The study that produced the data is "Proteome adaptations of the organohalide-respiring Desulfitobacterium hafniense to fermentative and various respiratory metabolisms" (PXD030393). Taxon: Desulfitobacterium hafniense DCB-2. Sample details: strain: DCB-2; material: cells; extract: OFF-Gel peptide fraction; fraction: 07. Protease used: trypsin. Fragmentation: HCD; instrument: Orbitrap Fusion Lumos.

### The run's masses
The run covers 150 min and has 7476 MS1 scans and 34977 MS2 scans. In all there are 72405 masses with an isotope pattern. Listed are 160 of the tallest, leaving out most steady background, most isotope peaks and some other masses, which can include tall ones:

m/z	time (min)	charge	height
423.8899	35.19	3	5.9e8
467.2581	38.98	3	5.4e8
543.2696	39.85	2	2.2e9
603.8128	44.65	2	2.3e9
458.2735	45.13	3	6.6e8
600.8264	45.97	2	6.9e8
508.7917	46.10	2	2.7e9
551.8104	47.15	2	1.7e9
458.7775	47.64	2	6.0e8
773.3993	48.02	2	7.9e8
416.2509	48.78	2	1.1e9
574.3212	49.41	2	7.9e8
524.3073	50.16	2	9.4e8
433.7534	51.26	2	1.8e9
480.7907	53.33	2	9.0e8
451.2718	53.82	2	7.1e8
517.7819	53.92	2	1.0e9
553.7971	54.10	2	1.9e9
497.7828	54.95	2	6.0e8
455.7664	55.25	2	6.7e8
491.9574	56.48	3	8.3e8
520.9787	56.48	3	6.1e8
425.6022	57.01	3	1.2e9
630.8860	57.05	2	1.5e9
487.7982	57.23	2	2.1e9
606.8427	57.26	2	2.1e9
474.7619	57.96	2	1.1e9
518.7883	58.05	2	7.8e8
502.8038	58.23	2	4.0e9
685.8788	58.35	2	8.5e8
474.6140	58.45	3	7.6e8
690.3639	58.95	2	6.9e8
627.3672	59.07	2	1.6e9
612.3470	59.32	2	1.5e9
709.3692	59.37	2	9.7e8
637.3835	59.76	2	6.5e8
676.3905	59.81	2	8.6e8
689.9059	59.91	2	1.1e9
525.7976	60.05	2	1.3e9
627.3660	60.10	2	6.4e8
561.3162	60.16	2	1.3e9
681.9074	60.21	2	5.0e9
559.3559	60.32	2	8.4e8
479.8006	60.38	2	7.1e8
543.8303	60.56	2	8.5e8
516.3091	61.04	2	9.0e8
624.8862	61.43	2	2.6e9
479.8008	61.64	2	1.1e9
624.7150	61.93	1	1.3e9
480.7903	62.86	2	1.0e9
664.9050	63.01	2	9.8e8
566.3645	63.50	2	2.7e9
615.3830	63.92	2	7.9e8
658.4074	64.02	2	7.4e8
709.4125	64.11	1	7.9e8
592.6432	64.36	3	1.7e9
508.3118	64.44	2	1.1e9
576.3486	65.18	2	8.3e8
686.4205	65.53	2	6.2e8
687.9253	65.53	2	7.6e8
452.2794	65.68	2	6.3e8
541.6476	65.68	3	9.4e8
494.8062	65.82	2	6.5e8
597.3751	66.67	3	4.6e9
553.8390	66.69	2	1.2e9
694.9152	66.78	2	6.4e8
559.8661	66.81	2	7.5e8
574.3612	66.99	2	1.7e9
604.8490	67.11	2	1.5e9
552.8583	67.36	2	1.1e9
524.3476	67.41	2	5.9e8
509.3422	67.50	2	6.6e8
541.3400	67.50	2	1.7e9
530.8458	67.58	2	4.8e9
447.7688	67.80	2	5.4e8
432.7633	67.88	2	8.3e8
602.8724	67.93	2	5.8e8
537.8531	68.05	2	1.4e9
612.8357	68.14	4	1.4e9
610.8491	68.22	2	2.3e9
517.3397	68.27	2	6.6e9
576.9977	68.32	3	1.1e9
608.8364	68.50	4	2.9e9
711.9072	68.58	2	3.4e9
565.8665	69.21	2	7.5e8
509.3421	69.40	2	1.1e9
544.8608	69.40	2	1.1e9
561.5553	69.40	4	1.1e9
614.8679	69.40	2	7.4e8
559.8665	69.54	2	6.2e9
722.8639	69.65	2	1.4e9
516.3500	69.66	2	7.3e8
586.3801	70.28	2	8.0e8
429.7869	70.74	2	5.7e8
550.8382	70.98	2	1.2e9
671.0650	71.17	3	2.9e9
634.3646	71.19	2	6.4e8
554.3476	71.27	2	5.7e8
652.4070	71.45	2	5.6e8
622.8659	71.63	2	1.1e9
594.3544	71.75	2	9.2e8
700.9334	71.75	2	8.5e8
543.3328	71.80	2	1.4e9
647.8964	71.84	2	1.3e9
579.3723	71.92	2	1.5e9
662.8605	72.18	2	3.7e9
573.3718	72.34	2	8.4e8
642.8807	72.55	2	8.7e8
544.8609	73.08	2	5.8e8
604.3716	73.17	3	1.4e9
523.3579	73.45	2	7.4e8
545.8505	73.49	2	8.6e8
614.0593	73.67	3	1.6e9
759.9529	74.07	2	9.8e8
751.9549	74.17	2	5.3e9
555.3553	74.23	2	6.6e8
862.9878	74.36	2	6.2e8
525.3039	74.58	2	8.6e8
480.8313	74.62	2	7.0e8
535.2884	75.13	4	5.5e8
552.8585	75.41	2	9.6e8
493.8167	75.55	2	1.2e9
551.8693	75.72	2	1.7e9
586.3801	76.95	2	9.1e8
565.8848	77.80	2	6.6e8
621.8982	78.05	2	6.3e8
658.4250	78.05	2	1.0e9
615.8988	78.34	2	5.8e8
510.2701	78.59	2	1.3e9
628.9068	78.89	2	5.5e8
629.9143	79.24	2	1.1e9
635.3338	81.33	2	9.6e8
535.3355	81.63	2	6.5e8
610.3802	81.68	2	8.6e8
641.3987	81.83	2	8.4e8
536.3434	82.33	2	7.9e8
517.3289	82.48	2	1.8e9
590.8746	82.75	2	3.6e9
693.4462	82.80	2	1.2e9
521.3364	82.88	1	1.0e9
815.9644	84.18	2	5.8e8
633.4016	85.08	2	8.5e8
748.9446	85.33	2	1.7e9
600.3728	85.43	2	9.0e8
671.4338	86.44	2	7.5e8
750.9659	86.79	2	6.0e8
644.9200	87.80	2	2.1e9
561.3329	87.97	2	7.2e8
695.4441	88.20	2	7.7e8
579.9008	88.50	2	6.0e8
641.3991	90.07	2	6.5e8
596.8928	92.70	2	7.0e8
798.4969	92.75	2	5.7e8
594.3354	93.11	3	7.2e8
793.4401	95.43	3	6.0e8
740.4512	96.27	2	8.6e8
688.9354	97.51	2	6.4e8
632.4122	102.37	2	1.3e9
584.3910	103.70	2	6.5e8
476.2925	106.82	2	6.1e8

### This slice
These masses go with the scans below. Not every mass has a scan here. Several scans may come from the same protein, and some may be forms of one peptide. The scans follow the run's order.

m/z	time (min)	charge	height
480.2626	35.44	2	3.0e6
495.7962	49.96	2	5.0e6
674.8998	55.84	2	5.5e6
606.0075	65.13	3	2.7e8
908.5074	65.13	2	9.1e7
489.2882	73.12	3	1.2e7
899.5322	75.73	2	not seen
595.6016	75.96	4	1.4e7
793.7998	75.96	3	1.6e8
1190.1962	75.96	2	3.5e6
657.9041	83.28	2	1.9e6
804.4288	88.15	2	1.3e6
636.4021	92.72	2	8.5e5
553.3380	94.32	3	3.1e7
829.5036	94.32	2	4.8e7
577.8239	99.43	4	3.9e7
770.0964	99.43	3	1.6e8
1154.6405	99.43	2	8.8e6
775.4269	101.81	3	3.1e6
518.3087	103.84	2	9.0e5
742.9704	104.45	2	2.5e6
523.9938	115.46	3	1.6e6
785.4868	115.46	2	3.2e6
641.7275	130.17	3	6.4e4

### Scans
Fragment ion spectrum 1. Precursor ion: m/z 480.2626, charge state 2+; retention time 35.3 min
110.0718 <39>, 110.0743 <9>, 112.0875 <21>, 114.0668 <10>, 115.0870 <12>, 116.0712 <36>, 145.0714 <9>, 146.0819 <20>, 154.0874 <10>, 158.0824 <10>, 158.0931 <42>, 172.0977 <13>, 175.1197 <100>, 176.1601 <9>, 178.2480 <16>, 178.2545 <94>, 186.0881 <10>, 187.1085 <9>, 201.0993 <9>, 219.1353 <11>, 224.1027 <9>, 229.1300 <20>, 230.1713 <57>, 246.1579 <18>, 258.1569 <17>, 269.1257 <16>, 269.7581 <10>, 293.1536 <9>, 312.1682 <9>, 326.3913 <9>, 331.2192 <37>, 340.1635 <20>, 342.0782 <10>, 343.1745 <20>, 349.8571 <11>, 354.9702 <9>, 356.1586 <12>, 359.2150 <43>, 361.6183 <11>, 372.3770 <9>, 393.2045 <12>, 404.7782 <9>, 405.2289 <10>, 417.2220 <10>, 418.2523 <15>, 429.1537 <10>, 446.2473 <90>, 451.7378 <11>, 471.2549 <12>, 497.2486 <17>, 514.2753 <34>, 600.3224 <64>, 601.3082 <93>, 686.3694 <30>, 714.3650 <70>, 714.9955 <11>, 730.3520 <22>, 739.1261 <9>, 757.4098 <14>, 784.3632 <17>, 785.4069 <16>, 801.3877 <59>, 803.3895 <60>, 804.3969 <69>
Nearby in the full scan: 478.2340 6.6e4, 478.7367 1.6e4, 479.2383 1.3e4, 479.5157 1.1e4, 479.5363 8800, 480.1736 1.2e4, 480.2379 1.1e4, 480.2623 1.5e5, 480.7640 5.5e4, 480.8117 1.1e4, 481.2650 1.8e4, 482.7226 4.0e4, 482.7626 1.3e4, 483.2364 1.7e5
What each peak is: 112.0875 = imm(R-NH3); 158.0931 = y1-NH3; 175.1197 = y1; 186.0881 = internal-NA; 229.1300 = y2-NH3; 230.1713 = tag ion; 246.1579 = y2; 269.1257 = internal-PGN; 331.2192 = a1; 340.1635 = internal-PGNA; 343.1745 = y3-NH3; 356.1586 = internal-SPGN; 359.2150 = b1; 417.2220 = y4; 418.2523 = a2; 446.2473 = b2; 471.2549 = precursor-H2O++; 497.2486 = y5-NH3; 514.2753 = y5; 600.3224 = b4; 601.3082 = y6; 686.3694 = a5; 714.3650 = b5; 757.4098 = a6; 785.4069 = b6
Call: [TMT6plex]-ESPGNAR
How sure: 0.99

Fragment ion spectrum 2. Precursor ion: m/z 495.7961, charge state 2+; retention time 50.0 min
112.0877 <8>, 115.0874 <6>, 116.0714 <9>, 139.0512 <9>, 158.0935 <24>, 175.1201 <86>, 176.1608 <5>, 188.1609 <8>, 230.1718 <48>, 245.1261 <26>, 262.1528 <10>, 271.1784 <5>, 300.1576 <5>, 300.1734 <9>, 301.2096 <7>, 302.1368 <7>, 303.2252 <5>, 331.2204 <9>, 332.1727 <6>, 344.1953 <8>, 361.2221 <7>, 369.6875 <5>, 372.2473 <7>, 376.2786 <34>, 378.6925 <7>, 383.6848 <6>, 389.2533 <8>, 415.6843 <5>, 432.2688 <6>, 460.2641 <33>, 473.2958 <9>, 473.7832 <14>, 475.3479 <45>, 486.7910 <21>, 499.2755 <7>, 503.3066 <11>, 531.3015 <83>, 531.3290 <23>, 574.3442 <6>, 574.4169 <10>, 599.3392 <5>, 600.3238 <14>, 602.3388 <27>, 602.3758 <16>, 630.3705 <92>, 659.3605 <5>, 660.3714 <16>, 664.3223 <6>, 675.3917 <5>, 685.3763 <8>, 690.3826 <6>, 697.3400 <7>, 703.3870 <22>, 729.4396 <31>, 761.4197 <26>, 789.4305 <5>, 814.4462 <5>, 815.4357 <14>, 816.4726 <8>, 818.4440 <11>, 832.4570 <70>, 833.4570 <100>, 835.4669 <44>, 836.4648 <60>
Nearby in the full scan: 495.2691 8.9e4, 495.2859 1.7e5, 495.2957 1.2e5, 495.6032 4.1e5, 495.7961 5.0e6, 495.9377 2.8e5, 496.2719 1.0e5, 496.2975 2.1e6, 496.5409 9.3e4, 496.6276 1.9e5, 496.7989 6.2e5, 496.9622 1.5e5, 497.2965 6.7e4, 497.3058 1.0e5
What each peak is: 112.0877 = imm(R-NH3); 158.0935 = y1-NH3; 175.1201 = y1; 230.1718 = tag ion; 271.1784 = y2-NH3; 301.2096 = b1; 372.2473 = b2; 389.2533 = y3; 473.2958 = b3; 486.7910 = precursor-H2O++; 574.3442 = a4; 602.3388 = b4; 675.3917 = a5; 685.3763 = b5-H2O; 690.3826 = y6; 703.3870 = b5; 816.4726 = b6
Call: [TMT6plex]-AATETIR
How sure: 0.95

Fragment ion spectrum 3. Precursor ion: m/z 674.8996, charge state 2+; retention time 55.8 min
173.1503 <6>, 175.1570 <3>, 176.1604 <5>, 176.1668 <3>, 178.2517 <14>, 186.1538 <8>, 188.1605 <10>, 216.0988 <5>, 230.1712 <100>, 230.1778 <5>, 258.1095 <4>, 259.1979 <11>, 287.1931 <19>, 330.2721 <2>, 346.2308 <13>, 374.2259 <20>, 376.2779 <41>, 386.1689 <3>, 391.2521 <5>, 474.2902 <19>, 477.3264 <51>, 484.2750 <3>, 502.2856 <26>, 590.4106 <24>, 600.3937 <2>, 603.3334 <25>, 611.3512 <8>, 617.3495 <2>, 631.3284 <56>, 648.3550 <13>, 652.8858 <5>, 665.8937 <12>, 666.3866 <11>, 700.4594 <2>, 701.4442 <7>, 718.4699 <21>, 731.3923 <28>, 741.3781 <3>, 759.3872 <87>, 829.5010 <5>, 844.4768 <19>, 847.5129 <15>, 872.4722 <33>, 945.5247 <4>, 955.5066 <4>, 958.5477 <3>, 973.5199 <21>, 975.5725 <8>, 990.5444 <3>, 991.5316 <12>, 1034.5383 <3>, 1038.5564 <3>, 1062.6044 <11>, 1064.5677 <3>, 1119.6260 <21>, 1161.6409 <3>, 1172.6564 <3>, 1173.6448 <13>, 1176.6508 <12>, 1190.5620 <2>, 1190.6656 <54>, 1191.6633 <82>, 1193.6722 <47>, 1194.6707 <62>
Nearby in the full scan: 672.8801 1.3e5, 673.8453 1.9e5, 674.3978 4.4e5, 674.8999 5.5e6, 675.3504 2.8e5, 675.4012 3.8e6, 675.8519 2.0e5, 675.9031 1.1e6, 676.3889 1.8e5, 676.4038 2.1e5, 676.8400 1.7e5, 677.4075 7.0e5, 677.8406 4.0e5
What each peak is: 216.0988 = internal-SQ; 230.1712 = tag ion; 258.1095 = internal-QE; 259.1979 = a1; 287.1931 = b1; 346.2308 = a2; 374.2259 = b2; 376.2779 = y1; 386.1689 = internal-QEQ; 474.2902 = a3; 477.3264 = y2; 484.2750 = b3-H2O; 502.2856 = b3; 590.4106 = y3; 603.3334 = a4; 631.3284 = b4; 665.8937 = precursor-H2O++; 666.3866 = precursor-NH3++; 700.4594 = y4-H2O; 701.4442 = y4-NH3; 718.4699 = y4; 731.3923 = a5; 741.3781 = b5-H2O; 759.3872 = b5; 829.5010 = y5-H2O; 844.4768 = a6; 847.5129 = y5; 872.4722 = b6; 945.5247 = a7; 955.5066 = b7-H2O; 958.5477 = y6-NH3; 973.5199 = b7; 975.5725 = y6; 1062.6044 = y7
Call: [TMT6plex]-GSQEQITK[TMT6plex]
How sure: 0.99

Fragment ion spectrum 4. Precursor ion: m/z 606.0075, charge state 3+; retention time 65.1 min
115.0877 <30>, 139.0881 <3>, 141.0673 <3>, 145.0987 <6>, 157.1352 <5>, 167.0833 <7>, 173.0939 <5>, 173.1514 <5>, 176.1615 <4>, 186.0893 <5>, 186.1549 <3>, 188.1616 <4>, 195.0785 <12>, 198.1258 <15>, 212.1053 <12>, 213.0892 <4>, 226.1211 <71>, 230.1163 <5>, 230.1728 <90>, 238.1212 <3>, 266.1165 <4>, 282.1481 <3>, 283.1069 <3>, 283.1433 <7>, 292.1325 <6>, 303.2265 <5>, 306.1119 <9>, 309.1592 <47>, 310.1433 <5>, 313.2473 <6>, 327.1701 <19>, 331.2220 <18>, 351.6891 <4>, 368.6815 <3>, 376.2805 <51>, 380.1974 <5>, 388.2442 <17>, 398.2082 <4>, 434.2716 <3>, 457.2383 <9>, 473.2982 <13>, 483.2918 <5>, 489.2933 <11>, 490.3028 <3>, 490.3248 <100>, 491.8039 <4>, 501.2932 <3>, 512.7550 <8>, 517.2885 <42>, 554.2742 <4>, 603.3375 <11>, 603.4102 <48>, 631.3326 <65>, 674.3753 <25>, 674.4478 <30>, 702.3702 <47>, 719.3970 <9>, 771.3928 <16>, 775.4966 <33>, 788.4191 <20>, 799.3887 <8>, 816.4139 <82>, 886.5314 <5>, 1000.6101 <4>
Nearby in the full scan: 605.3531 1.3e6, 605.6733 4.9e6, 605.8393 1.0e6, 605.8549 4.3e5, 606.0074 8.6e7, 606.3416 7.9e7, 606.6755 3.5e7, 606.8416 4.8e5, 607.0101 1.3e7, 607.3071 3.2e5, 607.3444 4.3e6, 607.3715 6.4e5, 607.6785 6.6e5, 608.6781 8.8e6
What each peak is: 145.0987 = internal-TA-CO; 173.0939 = internal-TA; 186.0893 = internal-NA; 198.1258 = internal-PQ-CO; 212.1053 = internal-NP; 226.1211 = internal-PQ; 230.1163 = internal-QT; 230.1728 = tag ion; 283.1433 = internal-ANP; 303.2265 = a1; 309.1592 = internal-PQT-H2O; 327.1701 = internal-PQT; 331.2220 = b1; 376.2805 = y1; 388.2442 = b2; 398.2082 = internal-PQTA; 473.2982 = y2-NH3; 489.2933 = a3; 490.3248 = y2; 491.8039 = y7-H2O++; 517.2885 = b3; 603.3375 = a4; 603.4102 = y3; 631.3326 = b4; 674.3753 = a5; 674.4478 = y4; 702.3702 = b5; 775.4966 = y5; 788.4191 = a6; 799.3887 = b6-NH3; 816.4139 = b6; 886.5314 = y6-NH3; 1000.6101 = y7
Call: [TMT6plex]-TGENANPQTALNK[TMT6plex]
How sure: 0.99

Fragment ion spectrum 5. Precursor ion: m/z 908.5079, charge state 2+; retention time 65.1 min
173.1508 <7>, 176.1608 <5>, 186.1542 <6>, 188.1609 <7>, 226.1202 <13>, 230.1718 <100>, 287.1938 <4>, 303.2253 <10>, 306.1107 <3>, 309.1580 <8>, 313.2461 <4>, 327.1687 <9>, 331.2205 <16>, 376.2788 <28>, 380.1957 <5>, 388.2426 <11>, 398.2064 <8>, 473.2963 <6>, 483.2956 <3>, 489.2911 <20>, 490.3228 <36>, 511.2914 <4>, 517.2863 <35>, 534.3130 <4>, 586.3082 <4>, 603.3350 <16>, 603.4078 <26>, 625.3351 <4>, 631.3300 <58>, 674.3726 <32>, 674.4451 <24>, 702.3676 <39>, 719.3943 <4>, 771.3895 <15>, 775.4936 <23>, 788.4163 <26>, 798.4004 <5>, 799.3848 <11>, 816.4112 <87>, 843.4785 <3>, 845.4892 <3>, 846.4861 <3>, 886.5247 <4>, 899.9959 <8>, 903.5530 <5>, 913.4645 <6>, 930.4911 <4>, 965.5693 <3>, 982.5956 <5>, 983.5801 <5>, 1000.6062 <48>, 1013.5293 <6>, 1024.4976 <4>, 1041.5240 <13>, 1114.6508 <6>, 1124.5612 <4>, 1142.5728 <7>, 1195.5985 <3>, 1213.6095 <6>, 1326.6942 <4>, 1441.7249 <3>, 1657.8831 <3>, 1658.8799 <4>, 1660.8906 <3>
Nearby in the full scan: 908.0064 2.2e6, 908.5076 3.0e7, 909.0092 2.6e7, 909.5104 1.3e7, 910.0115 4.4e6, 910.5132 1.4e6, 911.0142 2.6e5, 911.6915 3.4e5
Same neutral mass as scan 4, at another charge and at about the same time. The peaks in common include that scan's b5, b6, y1, y2, y3, y4, y5 and y7.
What each peak is: 226.1202 = internal-PQ; 230.1718 = tag ion; 303.2253 = a1; 309.1580 = internal-PQT-H2O; 327.1687 = internal-PQT; 331.2205 = b1; 376.2788 = y1; 388.2426 = b2; 398.2064 = internal-PQTA; 473.2963 = y2-NH3; 489.2911 = a3; 490.3228 = y2; 511.2914 = internal-PQTAL; 517.2863 = b3; 603.3350 = a4; 603.4078 = y3; 625.3351 = internal-PQTALN; 631.3300 = b4; 674.3726 = a5; 674.4451 = y4; 702.3676 = b5; 775.4936 = y5; 788.4163 = a6; 798.4004 = b6-H2O; 799.3848 = b6-NH3; 816.4112 = b6; 886.5247 = y6-NH3; 899.9959 = precursor-NH3++; 903.5530 = y6; 913.4645 = b7; 982.5956 = y7-H2O; 983.5801 = y7-NH3; 1000.6062 = y7; 1013.5293 = a8; 1024.4976 = b8-NH3; 1041.5240 = b8; 1114.6508 = y8; 1124.5612 = b9-H2O; 1142.5728 = b9; 1195.5985 = b10-H2O; 1213.6095 = b10; 1326.6942 = b11
Call: [TMT6plex]-TGENANPQTALNK[TMT6plex]
How sure: 0.99

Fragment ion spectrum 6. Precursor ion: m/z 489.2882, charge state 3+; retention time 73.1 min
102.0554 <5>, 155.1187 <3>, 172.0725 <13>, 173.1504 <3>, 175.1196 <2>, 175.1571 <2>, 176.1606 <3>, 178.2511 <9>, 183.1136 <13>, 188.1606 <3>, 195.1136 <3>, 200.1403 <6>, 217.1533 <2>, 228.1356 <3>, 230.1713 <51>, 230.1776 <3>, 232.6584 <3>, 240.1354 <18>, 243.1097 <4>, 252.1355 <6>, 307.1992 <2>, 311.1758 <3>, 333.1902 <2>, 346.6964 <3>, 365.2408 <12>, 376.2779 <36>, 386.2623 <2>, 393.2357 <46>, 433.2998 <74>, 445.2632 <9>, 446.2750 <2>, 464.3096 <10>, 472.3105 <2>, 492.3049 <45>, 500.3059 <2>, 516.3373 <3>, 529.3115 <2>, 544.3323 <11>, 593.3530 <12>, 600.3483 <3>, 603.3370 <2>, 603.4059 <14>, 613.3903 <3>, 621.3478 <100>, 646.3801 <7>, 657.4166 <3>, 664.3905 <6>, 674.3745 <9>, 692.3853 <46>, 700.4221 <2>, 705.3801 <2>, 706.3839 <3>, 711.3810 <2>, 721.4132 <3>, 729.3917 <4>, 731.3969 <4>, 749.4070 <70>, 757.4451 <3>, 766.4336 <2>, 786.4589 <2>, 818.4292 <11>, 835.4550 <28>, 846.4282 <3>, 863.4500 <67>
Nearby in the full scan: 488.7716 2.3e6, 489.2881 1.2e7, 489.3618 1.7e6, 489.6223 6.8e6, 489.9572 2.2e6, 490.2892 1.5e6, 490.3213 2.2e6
What each peak is: 102.0554 = imm(E); 172.0725 = internal-GN; 200.1403 = internal-NL-CO; 217.1533 = y2++; 228.1356 = internal-NL; 230.1713 = tag ion; 243.1097 = internal-AGN; 365.2408 = a1; 376.2779 = y1; 393.2357 = b1; 433.2998 = y2; 464.3096 = a2; 472.3105 = y3-H2O; 492.3049 = b2; 593.3530 = a3; 603.3370 = b3-H2O; 603.4059 = y4; 621.3478 = b3; 664.3905 = a4; 674.3745 = b4-H2O; 692.3853 = b4; 700.4221 = y5-NH3; 721.4132 = a5; 731.3969 = b5-H2O; 749.4070 = b5; 757.4451 = y6-NH3; 835.4550 = a6; 846.4282 = b6-NH3; 863.4500 = b6
Call: [TMT6plex]-YVEAGNLGGK[TMT6plex]
How sure: 0.99

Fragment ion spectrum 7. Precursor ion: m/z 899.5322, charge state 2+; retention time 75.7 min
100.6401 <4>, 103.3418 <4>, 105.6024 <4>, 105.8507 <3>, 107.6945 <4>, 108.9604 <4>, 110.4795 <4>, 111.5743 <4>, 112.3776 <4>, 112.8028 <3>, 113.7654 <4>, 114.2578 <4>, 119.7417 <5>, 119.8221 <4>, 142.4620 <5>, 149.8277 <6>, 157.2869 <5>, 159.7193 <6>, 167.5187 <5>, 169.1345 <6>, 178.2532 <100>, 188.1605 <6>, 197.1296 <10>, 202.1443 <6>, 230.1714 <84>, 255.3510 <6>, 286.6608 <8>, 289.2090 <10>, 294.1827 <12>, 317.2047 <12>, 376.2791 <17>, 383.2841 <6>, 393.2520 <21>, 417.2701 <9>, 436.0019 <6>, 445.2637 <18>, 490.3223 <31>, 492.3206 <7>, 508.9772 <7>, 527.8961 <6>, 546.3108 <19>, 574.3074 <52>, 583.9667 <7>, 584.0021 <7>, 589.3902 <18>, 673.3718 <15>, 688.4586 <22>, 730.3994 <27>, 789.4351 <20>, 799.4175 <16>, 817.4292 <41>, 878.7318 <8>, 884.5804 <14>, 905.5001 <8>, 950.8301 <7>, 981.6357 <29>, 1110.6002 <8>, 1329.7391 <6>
What each peak is: 169.1345 = internal-PV-CO; 197.1296 = internal-PV; 230.1714 = tag ion; 289.2090 = a1; 294.1827 = internal-PPV; 317.2047 = b1; 376.2791 = y1; 393.2520 = internal-PPVV; 417.2701 = a2; 445.2637 = b2; 490.3223 = y2; 492.3206 = internal-PPVVV; 546.3108 = a3; 574.3074 = b3; 589.3902 = y3; 673.3718 = b4; 688.4586 = y4; 730.3994 = b5; 789.4351 = a6; 799.4175 = b6-H2O; 817.4292 = b6; 884.5804 = y6; 981.6357 = y7; 1110.6002 = b9
Call: [TMT6plex]-SQEVGSPPVVVNK[TMT6plex]
How sure: 0.99

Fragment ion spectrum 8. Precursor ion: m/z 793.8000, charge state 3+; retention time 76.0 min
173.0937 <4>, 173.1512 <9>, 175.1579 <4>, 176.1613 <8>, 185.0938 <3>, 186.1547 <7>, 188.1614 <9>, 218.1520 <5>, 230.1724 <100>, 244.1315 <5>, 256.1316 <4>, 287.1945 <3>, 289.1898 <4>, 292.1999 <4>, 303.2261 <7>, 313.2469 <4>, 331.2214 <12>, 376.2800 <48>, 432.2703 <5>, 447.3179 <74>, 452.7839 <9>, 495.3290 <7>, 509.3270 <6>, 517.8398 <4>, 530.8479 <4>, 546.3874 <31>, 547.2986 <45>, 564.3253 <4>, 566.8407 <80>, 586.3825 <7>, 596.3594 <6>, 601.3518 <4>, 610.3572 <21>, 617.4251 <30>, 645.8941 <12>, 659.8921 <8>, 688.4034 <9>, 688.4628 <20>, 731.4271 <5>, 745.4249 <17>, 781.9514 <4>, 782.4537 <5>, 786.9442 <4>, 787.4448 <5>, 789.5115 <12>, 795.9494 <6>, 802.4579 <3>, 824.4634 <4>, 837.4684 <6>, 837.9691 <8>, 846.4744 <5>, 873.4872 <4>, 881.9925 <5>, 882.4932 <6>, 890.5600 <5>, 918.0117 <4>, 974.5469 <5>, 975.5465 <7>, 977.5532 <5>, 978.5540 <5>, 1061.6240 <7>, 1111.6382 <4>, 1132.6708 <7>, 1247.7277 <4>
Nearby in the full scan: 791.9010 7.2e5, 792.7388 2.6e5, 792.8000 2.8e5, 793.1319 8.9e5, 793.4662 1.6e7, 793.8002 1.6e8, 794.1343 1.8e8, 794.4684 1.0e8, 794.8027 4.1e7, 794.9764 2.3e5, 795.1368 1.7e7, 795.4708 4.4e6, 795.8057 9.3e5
What each peak is: 173.0937 = internal-TA; 230.1724 = tag ion; 244.1315 = internal-SVG; 303.2261 = a1; 331.2214 = b1; 376.2800 = y1; 432.2703 = b2; 447.3179 = y2; 452.7839 = b4++; 509.3270 = b5++; 546.3874 = y3; 547.2986 = b3; 566.8407 = b6++; 586.3825 = internal-DK[TMT6plex]L; 601.3518 = b7-H2O++; 610.3572 = b7++; 617.4251 = y4; 659.8921 = b8++; 688.4034 = b9++; 688.4628 = y5; 745.4249 = b10++; 786.9442 = b11-H2O++; 787.4448 = b11-H2O++ isotope; 789.5115 = y6; 795.9494 = b11++; 837.4684 = b12-H2O++; 837.9691 = b12-H2O++ isotope; 846.4744 = b12++; 873.4872 = b13-NH3++; 881.9925 = b13++; 882.4932 = b13++ isotope; 890.5600 = y7; 1061.6240 = y9; 1132.6708 = b6; 1247.7277 = y11
Call: [TMT6plex]-TTDK[TMT6plex]LDSVGNTTAAVAK[TMT6plex]
How sure: 0.99

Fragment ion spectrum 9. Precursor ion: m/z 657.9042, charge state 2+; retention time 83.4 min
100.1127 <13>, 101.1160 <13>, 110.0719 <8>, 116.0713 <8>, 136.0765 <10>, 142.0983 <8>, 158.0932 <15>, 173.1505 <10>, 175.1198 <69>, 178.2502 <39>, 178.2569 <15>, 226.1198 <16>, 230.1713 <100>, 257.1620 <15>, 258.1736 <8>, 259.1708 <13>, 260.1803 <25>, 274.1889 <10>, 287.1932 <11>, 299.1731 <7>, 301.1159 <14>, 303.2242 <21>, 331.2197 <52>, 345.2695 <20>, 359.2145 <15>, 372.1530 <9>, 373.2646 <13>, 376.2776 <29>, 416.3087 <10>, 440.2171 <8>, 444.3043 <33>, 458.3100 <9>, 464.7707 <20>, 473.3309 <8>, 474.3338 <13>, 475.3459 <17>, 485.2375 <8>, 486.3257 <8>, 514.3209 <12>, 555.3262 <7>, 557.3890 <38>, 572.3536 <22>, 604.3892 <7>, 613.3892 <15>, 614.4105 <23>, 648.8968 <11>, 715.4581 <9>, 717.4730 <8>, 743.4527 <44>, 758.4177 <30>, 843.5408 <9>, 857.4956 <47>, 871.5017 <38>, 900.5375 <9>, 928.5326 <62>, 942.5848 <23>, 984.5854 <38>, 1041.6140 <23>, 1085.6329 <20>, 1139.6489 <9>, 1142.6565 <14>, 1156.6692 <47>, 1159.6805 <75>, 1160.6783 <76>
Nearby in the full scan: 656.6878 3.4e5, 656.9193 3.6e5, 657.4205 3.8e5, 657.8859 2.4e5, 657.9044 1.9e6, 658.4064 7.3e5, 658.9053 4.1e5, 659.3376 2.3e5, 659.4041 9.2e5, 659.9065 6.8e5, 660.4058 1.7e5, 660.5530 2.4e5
What each peak is: 158.0932 = y1-NH3; 175.1198 = y1; 230.1713 = tag ion; 257.1620 = y2-NH3; 274.1889 = y2; 299.1731 = internal-NAI; 301.1159 = internal-GEN; 303.2242 = a1; 331.2197 = b1; 372.1530 = internal-GENA; 416.3087 = a2; 444.3043 = b2; 458.3100 = y4; 555.3262 = y5-NH3; 557.3890 = b3; 572.3536 = y5; 614.4105 = b4; 648.8968 = precursor-H2O++; 715.4581 = a5; 743.4527 = b5; 758.4177 = y7; 857.4956 = b6; 871.5017 = y8; 900.5375 = a7; 928.5326 = b7; 984.5854 = y9; 1041.6140 = b8
Call: [TMT6plex]-TILGENAIVR
How sure: 0.99

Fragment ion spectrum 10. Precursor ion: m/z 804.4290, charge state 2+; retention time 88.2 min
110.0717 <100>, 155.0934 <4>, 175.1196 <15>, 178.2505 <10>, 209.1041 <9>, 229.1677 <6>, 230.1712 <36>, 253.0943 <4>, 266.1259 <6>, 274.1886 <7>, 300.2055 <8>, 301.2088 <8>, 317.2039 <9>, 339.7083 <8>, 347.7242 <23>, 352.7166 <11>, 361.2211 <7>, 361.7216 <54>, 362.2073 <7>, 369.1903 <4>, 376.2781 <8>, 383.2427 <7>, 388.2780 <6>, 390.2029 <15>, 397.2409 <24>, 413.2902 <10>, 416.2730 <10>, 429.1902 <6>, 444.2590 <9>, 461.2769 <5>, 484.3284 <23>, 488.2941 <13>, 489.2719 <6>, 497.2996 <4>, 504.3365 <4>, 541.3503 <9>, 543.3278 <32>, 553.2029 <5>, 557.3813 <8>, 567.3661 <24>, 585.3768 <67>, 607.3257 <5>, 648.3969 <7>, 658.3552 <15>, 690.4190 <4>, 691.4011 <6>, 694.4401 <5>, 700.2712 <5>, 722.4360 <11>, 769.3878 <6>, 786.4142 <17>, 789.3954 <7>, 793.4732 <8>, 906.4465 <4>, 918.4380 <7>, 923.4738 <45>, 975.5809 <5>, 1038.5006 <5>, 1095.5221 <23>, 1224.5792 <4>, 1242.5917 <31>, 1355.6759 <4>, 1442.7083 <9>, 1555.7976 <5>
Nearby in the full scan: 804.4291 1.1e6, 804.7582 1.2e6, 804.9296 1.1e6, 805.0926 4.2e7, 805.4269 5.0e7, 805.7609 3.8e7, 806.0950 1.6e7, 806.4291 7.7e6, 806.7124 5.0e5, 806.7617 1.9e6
What each peak is: 230.1712 = tag ion; 362.2073 = a1; 376.2781 = y1; 390.2029 = b1; 461.2769 = a2; 489.2719 = b2; 504.3365 = y2; 690.4190 = y3; 789.3954 = b4; 918.4380 = b5
Call: [TMT6plex]-C[Carbamidomethyl]VWNEWQK[TMT6plex]
How sure: 0.90

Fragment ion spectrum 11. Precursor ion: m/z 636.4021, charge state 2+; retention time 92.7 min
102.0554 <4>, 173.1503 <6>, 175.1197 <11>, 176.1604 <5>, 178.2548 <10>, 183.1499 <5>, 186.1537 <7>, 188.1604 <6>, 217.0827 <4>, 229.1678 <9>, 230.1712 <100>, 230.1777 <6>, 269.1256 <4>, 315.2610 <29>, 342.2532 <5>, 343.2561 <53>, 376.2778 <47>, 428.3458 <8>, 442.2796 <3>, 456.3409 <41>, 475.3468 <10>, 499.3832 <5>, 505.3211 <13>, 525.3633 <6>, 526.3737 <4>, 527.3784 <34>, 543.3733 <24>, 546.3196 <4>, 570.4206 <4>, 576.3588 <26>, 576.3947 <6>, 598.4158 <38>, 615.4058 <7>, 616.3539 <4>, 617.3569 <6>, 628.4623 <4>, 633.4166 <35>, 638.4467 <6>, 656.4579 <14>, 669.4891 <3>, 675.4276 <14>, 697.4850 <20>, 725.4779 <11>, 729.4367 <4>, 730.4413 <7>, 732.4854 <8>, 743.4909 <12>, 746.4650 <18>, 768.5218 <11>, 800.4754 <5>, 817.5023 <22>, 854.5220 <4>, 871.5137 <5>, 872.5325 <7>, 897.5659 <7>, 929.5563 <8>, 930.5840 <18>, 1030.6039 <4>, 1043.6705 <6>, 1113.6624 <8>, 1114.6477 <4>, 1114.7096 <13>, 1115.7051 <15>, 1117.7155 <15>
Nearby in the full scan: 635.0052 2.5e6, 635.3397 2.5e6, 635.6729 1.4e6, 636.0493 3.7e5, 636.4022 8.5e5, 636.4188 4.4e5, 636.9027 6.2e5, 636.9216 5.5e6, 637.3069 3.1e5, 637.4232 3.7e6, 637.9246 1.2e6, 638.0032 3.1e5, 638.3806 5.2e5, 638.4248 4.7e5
What each peak is: 102.0554 = imm(E); 175.1197 = y1; 230.1712 = tag ion; 525.3633 = b3-H2O; 543.3733 = b3; 800.4754 = b5; 871.5137 = b6
Call: [TMT6plex]-TVLQEALLR
How sure: 0.70

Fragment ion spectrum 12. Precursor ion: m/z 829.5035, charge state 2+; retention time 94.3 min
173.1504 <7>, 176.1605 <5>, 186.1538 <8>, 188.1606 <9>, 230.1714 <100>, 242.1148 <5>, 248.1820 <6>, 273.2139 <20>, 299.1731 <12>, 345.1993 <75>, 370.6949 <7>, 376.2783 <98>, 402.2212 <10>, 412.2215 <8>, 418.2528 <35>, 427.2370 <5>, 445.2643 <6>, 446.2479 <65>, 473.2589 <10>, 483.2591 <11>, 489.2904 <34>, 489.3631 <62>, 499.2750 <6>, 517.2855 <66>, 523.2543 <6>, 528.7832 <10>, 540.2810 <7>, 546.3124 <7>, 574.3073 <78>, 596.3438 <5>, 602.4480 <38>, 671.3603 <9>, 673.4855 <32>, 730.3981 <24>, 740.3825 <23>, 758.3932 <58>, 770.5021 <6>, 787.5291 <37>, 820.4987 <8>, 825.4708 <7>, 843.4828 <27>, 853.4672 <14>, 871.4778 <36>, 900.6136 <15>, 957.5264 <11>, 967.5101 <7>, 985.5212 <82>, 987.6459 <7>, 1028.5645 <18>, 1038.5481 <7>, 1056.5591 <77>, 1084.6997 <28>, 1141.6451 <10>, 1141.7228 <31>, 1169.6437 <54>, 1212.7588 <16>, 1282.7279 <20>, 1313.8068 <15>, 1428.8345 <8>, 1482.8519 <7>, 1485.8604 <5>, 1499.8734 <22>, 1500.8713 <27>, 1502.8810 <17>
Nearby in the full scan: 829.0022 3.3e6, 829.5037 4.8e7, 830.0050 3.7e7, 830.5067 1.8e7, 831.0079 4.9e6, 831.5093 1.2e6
What each peak is: 230.1714 = tag ion; 242.1148 = internal-GPS; 299.1731 = internal-LNA; 345.1993 = b1; 376.2783 = y1; 412.2215 = internal-PSLN; 418.2528 = a2; 446.2479 = b2; 483.2591 = internal-PSLNA; 489.2904 = a3; 489.3631 = y2; 499.2750 = b3-H2O; 517.2855 = b3; 546.3124 = a4; 574.3073 = b4; 596.3438 = internal-PSLNAL; 602.4480 = y3; 671.3603 = b5; 673.4855 = y4; 730.3981 = a6; 740.3825 = b6-H2O; 758.3932 = b6; 770.5021 = y5-NH3; 787.5291 = y5; 820.4987 = precursor-H2O++; 843.4828 = a7; 853.4672 = b7-H2O; 871.4778 = b7; 900.6136 = y6; 957.5264 = a8; 967.5101 = b8-H2O; 985.5212 = b8; 987.6459 = y7; 1028.5645 = a9; 1038.5481 = b9-H2O; 1056.5591 = b9; 1084.6997 = y8; 1141.6451 = a10; 1141.7228 = y9; 1169.6437 = b10; 1212.7588 = y10; 1282.7279 = b11; 1313.8068 = y11
Call: [TMT6plex]-DTAGPSLNALIK[TMT6plex]
How sure: 0.99

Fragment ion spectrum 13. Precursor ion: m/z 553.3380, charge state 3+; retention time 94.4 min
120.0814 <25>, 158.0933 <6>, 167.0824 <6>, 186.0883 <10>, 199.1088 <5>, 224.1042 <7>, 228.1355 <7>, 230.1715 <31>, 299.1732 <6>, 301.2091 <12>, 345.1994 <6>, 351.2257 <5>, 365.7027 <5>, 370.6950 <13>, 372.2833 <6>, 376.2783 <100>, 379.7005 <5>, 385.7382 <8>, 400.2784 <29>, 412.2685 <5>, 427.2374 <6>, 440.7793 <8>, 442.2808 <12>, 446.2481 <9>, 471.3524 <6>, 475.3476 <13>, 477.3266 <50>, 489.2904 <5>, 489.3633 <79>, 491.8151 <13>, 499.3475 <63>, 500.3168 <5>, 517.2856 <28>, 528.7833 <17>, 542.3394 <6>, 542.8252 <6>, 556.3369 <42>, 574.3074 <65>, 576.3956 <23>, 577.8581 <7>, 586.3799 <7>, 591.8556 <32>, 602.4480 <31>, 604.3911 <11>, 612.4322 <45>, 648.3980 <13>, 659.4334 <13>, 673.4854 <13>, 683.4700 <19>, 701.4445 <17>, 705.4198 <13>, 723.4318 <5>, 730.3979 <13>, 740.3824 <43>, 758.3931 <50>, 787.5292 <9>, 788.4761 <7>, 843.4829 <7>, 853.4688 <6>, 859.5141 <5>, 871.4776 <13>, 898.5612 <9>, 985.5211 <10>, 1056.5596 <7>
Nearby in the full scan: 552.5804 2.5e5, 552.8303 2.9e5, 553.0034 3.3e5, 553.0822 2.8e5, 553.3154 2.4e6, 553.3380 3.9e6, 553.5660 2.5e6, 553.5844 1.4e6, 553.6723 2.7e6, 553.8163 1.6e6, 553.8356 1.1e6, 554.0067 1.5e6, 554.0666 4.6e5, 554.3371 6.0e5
The same neutral mass as scan 12, at another charge and at about the same time. Recurring here: scan 12's b7, b8, b9, y1, y2, y3, y4 and y5.
What each peak is: 158.0933 = internal-NA-CO; 186.0883 = internal-NA; 228.1355 = internal-LN; 230.1715 = tag ion; 299.1732 = internal-LNA; 345.1994 = b1; 376.2783 = y1; 446.2481 = b2; 471.3524 = y2-H2O; 489.2904 = a3; 489.3633 = y2; 517.2856 = b3; 574.3074 = b4; 602.4480 = y3; 648.3980 = y11-H2O++; 673.4854 = y4; 730.3979 = a6; 740.3824 = b6-H2O; 758.3931 = b6; 787.5292 = y5; 843.4829 = a7; 853.4688 = b7-H2O; 871.4776 = b7; 985.5211 = b8; 1056.5596 = b9
Call: [TMT6plex]-DTAGPSLNALIK[TMT6plex]
How sure: 0.99
Apparently also in the isolation window: [TMT6plex]-AVVLATGGFGANAEM[Oxidation]VTK[TMT6plex], charge 4, m/z 553.32; its peaks: 400.2784 = b2; 477.3266 = y2; 499.3475 = b3; 576.3956 = y3; 612.4322 = b4; 683.4700 = b5; 723.4318 = y4; 898.5612 = b8

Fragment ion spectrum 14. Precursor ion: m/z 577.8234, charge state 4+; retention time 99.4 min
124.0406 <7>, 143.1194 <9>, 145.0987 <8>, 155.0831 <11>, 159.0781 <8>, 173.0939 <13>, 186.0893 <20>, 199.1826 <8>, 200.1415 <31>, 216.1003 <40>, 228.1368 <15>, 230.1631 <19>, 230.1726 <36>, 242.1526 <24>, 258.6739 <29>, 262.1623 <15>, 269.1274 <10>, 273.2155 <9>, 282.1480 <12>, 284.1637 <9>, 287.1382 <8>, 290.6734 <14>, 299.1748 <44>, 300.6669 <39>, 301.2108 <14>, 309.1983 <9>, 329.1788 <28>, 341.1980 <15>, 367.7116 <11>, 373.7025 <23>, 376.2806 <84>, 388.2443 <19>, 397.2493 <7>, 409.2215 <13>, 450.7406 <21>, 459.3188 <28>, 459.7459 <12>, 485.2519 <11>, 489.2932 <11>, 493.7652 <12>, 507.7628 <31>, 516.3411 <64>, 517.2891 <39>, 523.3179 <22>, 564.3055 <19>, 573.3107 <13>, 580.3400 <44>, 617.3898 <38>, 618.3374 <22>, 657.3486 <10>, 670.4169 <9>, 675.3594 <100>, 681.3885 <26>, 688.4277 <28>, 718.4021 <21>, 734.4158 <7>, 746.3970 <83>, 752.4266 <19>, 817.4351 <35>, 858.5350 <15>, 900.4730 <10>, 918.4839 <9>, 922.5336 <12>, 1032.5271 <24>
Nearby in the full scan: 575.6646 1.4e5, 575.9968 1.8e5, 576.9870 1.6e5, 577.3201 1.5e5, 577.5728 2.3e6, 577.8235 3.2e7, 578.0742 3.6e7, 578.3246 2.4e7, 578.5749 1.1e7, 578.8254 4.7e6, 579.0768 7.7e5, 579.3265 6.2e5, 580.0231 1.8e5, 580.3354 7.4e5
What each peak is: 145.0987 = internal-AT-CO; 155.0831 = internal-AT-H2O; 159.0781 = internal-TG; 173.0939 = internal-AT; 186.0893 = internal-QG; 200.1415 = internal-NI-CO; 216.1003 = internal-TN; 228.1368 = internal-NI; 230.1631 = y2-CH4SO++; 230.1726 = tag ion; 242.1526 = internal-IQ; 258.6739 = y3-CH4SO++; 262.1623 = y2++; 269.1274 = internal-ATN-H2O; 273.2155 = a1; 287.1382 = internal-ATN; 290.6734 = y3++; 299.1748 = internal-IQG; 301.2108 = b1; 309.1983 = y4-CH4SO++; 341.1980 = y4++; 367.7116 = y5-H2O++; 376.2806 = y1; 388.2443 = b2; 459.3188 = y2-CH4SO; 489.2932 = a3; 516.3411 = y3-CH4SO; 517.2891 = b3; 523.3179 = y2; 580.3400 = y3; 617.3898 = y4-CH4SO; 618.3374 = b4; 657.3486 = b5-H2O; 675.3594 = b5; 681.3885 = y4; 688.4277 = y5-CH4SO; 718.4021 = a6; 734.4158 = y5-H2O; 746.3970 = b6; 752.4266 = y5; 817.4351 = b7; 858.5350 = y7-CH4SO; 900.4730 = b8-H2O; 918.4839 = b8; 922.5336 = y7; 1032.5271 = b9
Call: [TMT6plex]-ASETGAATNIIQGLATGM[Oxidation]K[TMT6plex]
How sure: 0.99

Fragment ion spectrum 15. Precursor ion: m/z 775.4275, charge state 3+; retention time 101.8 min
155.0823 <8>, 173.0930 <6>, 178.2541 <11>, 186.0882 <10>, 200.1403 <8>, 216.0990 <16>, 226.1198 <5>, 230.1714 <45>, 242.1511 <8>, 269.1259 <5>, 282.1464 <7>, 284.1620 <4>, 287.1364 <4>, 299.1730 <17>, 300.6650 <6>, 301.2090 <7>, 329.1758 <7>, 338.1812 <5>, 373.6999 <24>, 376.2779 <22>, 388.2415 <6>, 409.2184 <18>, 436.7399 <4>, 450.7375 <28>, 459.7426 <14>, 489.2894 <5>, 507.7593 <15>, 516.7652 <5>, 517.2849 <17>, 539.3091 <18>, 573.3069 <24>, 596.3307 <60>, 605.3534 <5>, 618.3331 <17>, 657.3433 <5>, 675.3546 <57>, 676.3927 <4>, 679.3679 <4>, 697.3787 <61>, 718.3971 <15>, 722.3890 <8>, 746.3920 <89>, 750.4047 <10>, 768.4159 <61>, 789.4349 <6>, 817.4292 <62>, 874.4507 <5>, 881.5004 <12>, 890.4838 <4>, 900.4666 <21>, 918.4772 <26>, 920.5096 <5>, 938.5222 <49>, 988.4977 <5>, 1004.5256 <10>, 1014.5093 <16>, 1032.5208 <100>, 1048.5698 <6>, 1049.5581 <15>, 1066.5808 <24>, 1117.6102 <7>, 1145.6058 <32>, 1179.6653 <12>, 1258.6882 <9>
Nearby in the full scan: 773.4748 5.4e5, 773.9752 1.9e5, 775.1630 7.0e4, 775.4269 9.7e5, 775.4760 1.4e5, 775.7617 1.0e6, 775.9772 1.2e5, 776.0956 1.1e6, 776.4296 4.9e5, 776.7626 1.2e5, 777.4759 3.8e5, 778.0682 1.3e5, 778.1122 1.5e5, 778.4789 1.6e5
Against scan 14, the neutral mass is about 16.00 Da heavier. Shared peaks include that scan's b3, b4, b5, b6, b7, b8, b9 and y1. Shifted by that mass: that scan's y2 to 539.3091, y3 to 596.3307, y4 to 697.3787, y5 to 768.4159, y7 to 938.5222.
What each peak is: 155.0823 = internal-AT-H2O; 173.0930 = internal-AT; 186.0882 = internal-QG; 216.0990 = internal-TN; 230.1714 = tag ion; 242.1511 = internal-IQ; 269.1259 = internal-ATN-H2O; 287.1364 = internal-ATN; 299.1730 = internal-IQG; 301.2090 = b1; 376.2779 = y1; 388.2415 = b2; 489.2894 = a3; 517.2849 = b3; 539.3091 = y2; 596.3307 = y3; 618.3331 = b4; 657.3433 = b5-H2O; 675.3546 = b5; 679.3679 = y4-H2O; 697.3787 = y4; 718.3971 = a6; 746.3920 = b6; 750.4047 = y5-H2O; 768.4159 = y5; 789.4349 = a7; 817.4292 = b7; 881.5004 = y6; 890.4838 = a8; 900.4666 = b8-H2O; 918.4772 = b8; 920.5096 = y7-H2O; 938.5222 = y7; 1004.5256 = a9; 1014.5093 = b9-H2O; 1032.5208 = b9; 1048.5698 = y8-H2O; 1049.5581 = y8-NH3; 1066.5808 = y8; 1117.6102 = a10; 1145.6058 = b10; 1179.6653 = y9; 1258.6882 = b11
Call: [TMT6plex]-ASETGAATNIIQGLATGM[Dioxidation]K[TMT6plex]
How sure: 0.90

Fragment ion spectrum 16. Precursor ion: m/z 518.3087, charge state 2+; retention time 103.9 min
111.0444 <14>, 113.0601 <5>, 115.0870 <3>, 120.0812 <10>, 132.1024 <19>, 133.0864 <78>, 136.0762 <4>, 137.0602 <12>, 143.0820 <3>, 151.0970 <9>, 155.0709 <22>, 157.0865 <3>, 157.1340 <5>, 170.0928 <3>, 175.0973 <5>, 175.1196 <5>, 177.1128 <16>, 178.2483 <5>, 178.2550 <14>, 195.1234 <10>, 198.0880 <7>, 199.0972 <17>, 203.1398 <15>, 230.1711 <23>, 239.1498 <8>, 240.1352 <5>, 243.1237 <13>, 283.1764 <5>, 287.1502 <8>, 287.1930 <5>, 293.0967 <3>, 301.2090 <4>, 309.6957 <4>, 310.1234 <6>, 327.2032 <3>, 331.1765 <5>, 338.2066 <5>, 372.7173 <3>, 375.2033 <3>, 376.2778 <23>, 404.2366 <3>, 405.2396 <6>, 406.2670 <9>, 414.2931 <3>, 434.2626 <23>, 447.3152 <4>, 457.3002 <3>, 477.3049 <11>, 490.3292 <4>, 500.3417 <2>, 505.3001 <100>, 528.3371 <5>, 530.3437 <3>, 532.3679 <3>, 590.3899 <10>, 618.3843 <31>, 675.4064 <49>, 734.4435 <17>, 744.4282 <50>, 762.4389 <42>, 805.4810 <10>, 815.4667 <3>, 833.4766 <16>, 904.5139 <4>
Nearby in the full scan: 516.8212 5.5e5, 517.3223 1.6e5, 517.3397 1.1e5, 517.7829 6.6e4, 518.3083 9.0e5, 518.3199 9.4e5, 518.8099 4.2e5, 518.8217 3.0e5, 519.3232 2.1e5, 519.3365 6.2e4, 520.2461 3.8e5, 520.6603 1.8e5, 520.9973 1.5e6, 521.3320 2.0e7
What each peak is: 115.0870 = internal-AA-CO; 120.0812 = imm(F); 132.1024 = y1; 143.0820 = internal-AA; 203.1398 = y2; 230.1711 = tag ion; 287.1930 = b1; 406.2670 = a2; 434.2626 = b2; 477.3049 = a3; 505.3001 = b3; 590.3899 = a4; 618.3843 = b4; 675.4064 = b5; 734.4435 = a6; 744.4282 = b6-H2O; 762.4389 = b6; 805.4810 = a7; 815.4667 = b7-H2O; 833.4766 = b7; 904.5139 = b8
Call: [TMT6plex]-GFAIGSAAL
How sure: 0.99

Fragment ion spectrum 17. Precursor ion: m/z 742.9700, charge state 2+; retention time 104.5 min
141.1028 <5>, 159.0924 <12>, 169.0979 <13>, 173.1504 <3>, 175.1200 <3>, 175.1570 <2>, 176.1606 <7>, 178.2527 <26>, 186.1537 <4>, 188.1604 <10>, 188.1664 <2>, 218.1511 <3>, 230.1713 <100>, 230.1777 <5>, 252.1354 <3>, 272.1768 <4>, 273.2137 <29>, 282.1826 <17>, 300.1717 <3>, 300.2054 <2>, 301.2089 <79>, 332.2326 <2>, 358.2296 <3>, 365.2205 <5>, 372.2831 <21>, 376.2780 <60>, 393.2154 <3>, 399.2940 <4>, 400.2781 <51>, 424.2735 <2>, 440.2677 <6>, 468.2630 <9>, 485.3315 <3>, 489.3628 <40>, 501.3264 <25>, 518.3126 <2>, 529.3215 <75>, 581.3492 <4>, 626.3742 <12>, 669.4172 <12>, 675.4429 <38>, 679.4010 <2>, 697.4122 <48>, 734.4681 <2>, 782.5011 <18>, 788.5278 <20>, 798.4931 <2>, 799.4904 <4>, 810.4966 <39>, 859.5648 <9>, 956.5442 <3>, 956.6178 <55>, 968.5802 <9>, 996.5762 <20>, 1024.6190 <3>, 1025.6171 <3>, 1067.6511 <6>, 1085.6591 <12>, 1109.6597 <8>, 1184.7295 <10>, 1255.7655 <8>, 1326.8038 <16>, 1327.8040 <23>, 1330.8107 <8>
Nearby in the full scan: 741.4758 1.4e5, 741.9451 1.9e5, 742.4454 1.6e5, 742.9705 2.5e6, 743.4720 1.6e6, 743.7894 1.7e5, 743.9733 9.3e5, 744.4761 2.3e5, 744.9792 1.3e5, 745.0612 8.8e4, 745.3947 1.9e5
What each peak is: 141.1028 = internal-PA-CO; 159.0924 = imm(W); 169.0979 = internal-PA; 230.1713 = tag ion; 272.1768 = internal-LW-CO; 273.2137 = a1; 282.1826 = internal-PAL; 300.1717 = internal-LW; 301.2089 = b1; 372.2831 = a2; 376.2780 = y1; 400.2781 = b2; 468.2630 = internal-PALW; 489.3628 = y2; 501.3264 = a3; 529.3215 = b3; 581.3492 = internal-PALWL; 626.3742 = b4; 669.4172 = a5; 675.4429 = y3; 679.4010 = b5-H2O; 697.4122 = b5; 782.5011 = a6; 788.5278 = y4; 810.4966 = b6; 859.5648 = y5; 956.6178 = y6; 968.5802 = a7; 996.5762 = b7; 1067.6511 = y7-H2O; 1085.6591 = y7; 1109.6597 = b8; 1184.7295 = y8
Call: [TMT6plex]-AVEPALWLK[TMT6plex]
How sure: 0.99

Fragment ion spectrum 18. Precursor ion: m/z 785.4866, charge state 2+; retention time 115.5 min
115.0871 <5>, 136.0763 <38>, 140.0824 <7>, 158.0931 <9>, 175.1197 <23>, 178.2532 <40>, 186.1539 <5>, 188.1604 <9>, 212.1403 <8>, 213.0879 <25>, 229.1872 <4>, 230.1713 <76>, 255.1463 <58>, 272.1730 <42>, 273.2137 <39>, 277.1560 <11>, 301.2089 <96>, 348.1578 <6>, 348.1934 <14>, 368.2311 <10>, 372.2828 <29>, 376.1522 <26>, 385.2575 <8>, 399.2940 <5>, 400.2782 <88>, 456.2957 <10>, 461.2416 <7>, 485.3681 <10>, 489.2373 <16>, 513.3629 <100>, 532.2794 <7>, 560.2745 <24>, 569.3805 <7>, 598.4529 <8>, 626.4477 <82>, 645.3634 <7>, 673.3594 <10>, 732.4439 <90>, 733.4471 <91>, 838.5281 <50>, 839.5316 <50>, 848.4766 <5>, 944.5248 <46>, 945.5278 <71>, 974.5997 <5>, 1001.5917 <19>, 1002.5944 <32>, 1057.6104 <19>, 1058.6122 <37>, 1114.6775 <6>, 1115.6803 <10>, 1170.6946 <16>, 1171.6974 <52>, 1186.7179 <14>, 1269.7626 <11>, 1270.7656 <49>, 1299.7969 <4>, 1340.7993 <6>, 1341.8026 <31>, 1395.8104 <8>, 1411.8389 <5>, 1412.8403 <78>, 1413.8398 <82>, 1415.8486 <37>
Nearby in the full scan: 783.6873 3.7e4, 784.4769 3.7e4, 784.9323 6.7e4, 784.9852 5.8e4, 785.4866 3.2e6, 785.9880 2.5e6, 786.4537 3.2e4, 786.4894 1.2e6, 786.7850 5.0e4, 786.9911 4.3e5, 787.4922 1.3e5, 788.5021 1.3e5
What each peak is: 136.0763 = imm(Y); 158.0931 = y1-NH3; 175.1197 = y1; 213.0879 = internal-PD; 230.1713 = tag ion; 255.1463 = y2-NH3; 272.1730 = y2; 273.2137 = a1; 277.1560 = internal-YL; 301.2089 = b1; 348.1934 = internal-YLA; 368.2311 = y3-NH3; 372.2828 = a2; 376.1522 = internal-PDY; 385.2575 = y3; 400.2782 = b2; 456.2957 = y4; 485.3681 = a3; 489.2373 = internal-LPDY; 513.3629 = b3; 560.2745 = internal-PDYLA; 569.3805 = y5; 598.4529 = a4; 626.4477 = b4; 673.3594 = internal-PDYLAL; 732.4439 = y6; 838.5281 = b6; 839.5316 = b6 isotope; 944.5248 = y8; 1001.5917 = b7; 1057.6104 = y9; 1114.6775 = b8; 1170.6946 = y10; 1269.7626 = y11
Call: [TMT6plex]-AVLLPDYLALPR
How sure: 0.99

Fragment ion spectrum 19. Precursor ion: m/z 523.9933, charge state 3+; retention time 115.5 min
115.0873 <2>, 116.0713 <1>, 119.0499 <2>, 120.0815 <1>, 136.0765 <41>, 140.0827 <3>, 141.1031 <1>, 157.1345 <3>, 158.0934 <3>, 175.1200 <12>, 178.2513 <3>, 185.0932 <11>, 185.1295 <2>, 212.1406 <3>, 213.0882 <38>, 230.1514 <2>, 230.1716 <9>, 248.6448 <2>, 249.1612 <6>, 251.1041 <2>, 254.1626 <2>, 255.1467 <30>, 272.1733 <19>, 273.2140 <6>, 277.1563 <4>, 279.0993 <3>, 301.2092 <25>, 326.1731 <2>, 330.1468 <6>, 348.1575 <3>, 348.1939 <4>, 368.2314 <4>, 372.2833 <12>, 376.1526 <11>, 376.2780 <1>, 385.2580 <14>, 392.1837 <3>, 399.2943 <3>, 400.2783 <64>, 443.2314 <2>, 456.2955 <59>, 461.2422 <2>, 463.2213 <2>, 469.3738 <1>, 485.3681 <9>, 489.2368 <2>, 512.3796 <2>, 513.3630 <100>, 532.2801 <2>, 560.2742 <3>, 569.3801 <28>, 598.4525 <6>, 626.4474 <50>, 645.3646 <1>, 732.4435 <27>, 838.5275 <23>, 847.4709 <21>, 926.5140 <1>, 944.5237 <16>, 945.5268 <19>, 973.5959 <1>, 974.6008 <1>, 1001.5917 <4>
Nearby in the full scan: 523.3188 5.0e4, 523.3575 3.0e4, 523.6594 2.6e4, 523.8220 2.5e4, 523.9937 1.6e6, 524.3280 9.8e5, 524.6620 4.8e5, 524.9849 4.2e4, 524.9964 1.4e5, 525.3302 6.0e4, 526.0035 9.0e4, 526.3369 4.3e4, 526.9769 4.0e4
Same neutral mass as scan 18, in a different charge state and at about the same time. The peaks in common include scan 18's b7, y1, y2, y3, y4, y5, y6 and y8.
What each peak is: 136.0765 = imm(Y); 157.1345 = internal-LA-CO; 158.0934 = y1-NH3; 175.1200 = y1; 185.0932 = internal-PD-CO; 185.1295 = internal-LA; 213.0882 = internal-PD; 230.1716 = tag ion; 249.1612 = internal-YL-CO; 251.1041 = internal-DY-CO; 254.1626 = y2-H2O; 255.1467 = y2-NH3; 272.1733 = y2; 273.2140 = a1; 277.1563 = internal-YL; 279.0993 = internal-DY; 301.2092 = b1; 326.1731 = internal-LPD; 348.1939 = internal-YLA; 368.2314 = y3-NH3; 372.2833 = a2; 376.1526 = internal-PDY; 385.2580 = y3; 392.1837 = internal-DYL; 400.2783 = b2; 456.2955 = y4; 463.2213 = internal-DYLA; 485.3681 = a3; 489.2368 = internal-LPDY; 513.3630 = b3; 560.2742 = internal-PDYLA; 569.3801 = y5; 598.4525 = a4; 626.4474 = b4; 732.4435 = y6; 838.5275 = b6; 847.4709 = y7; 926.5140 = y8-H2O; 944.5237 = y8; 945.5268 = y8 isotope; 973.5959 = a7; 974.6008 = a7 isotope; 1001.5917 = b7
Call: [TMT6plex]-AVLLPDYLALPR
How sure: 0.99

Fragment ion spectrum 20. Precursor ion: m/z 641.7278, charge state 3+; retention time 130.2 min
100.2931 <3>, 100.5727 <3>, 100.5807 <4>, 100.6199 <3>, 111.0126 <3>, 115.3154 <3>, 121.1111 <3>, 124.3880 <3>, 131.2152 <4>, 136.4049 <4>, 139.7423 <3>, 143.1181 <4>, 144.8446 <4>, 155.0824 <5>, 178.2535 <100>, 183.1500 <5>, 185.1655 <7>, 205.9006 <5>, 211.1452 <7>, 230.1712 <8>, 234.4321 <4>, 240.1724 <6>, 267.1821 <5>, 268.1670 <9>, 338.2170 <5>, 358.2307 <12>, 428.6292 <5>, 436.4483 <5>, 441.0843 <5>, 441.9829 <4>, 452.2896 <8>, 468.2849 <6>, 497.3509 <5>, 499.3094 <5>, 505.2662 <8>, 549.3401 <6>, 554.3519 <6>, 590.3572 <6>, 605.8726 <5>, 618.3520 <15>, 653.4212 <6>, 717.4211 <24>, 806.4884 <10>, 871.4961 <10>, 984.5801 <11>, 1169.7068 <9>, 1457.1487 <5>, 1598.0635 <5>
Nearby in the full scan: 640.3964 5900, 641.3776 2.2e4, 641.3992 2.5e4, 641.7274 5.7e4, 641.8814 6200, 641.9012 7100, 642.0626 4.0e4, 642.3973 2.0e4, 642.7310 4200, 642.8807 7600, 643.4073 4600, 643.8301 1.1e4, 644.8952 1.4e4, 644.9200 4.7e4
What each peak is: 230.1712 = tag ion; 268.1670 = internal-PGL; 358.2307 = b1; 452.2896 = internal-PGLLA; 505.2662 = b2; 554.3519 = b3-CH4SO; 590.3572 = a3; 618.3520 = b3; 653.4212 = b4-CH4SO; 717.4211 = b4; 871.4961 = b6; 984.5801 = b7
Call: [TMT6plex]-QM[Oxidation]IVPGLLAIGSPILVG
How sure: 0.80

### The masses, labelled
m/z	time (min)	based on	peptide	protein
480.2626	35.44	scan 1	[TMT6plex]-ESPGNAR	hppA
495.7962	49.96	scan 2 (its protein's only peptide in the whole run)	[TMT6plex]-AATETIR	Cyclic nucleotide-binding protein (B8G1E0) (rests on one peptide)
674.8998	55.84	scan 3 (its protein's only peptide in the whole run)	[TMT6plex]-GSQEQITK[TMT6plex]	Uncharacterized protein (B8FQA4) (rests on one peptide)
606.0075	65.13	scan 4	[TMT6plex]-TGENANPQTALNK[TMT6plex]	hppA
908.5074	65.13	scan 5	[TMT6plex]-TGENANPQTALNK[TMT6plex]	hppA
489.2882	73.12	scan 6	[TMT6plex]-YVEAGNLGGK[TMT6plex]	hppA
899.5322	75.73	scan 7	[TMT6plex]-SQEVGSPPVVVNK[TMT6plex]	Phosphonate ABC transporter, periplasmic phosphonate-binding protein (B8G135)
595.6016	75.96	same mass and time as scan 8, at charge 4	[TMT6plex]-TTDK[TMT6plex]LDSVGNTTAAVAK[TMT6plex]	hppA
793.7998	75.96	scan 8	[TMT6plex]-TTDK[TMT6plex]LDSVGNTTAAVAK[TMT6plex]	hppA
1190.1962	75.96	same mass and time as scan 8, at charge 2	[TMT6plex]-TTDK[TMT6plex]LDSVGNTTAAVAK[TMT6plex]	hppA
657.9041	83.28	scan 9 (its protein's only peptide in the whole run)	[TMT6plex]-TILGENAIVR	glgC (rests on one peptide)
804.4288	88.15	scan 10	[TMT6plex]-C[Carbamidomethyl]VWNEWQK[TMT6plex]	Peptidase M22 glycoprotease (B8G2C9)
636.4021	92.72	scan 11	[TMT6plex]-TVLQEALLR (uncertain)	Phosphonate ABC transporter, periplasmic phosphonate-binding protein (B8G135), if the peptide is right
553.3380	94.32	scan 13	[TMT6plex]-DTAGPSLNALIK[TMT6plex]	hppA
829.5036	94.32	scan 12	[TMT6plex]-DTAGPSLNALIK[TMT6plex]	hppA
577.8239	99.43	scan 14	[TMT6plex]-ASETGAATNIIQGLATGM[Oxidation]K[TMT6plex]	hppA
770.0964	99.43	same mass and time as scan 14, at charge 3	[TMT6plex]-ASETGAATNIIQGLATGM[Oxidation]K[TMT6plex]	hppA
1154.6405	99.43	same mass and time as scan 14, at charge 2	[TMT6plex]-ASETGAATNIIQGLATGM[Oxidation]K[TMT6plex]	hppA
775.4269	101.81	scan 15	[TMT6plex]-ASETGAATNIIQGLATGM[Dioxidation]K[TMT6plex]	hppA
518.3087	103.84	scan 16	[TMT6plex]-GFAIGSAAL	hppA
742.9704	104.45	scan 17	[TMT6plex]-AVEPALWLK[TMT6plex]	Peptidase M22 glycoprotease (B8G2C9)
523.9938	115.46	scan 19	[TMT6plex]-AVLLPDYLALPR	Peptidase M22 glycoprotease (B8G2C9)
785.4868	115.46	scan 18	[TMT6plex]-AVLLPDYLALPR	Peptidase M22 glycoprotease (B8G2C9)
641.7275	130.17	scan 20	[TMT6plex]-QM[Oxidation]IVPGLLAIGSPILVG (uncertain)	hppA, if the peptide is right

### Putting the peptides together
- Scans 1, 4, 5, 6, 8, 12, 13, 14, 15 and 16: 7 peptides of Putative K(+)-stimulated pyrophosphate-energized sodium pump (hppA, B8FXV7). These scans cover residues 31-37, 275-287, 360-378, 446-471, 617-626 and 646-657 of its 671 residues. Scan 20 may belong here too.
- Scans 10, 17, 18 and 19: 3 peptides of Peptidase M22 glycoprotease (Dhaf_1391, B8G2C9). These scans cover residues 143-151, 182-193 and 200-207 of its 238 residues.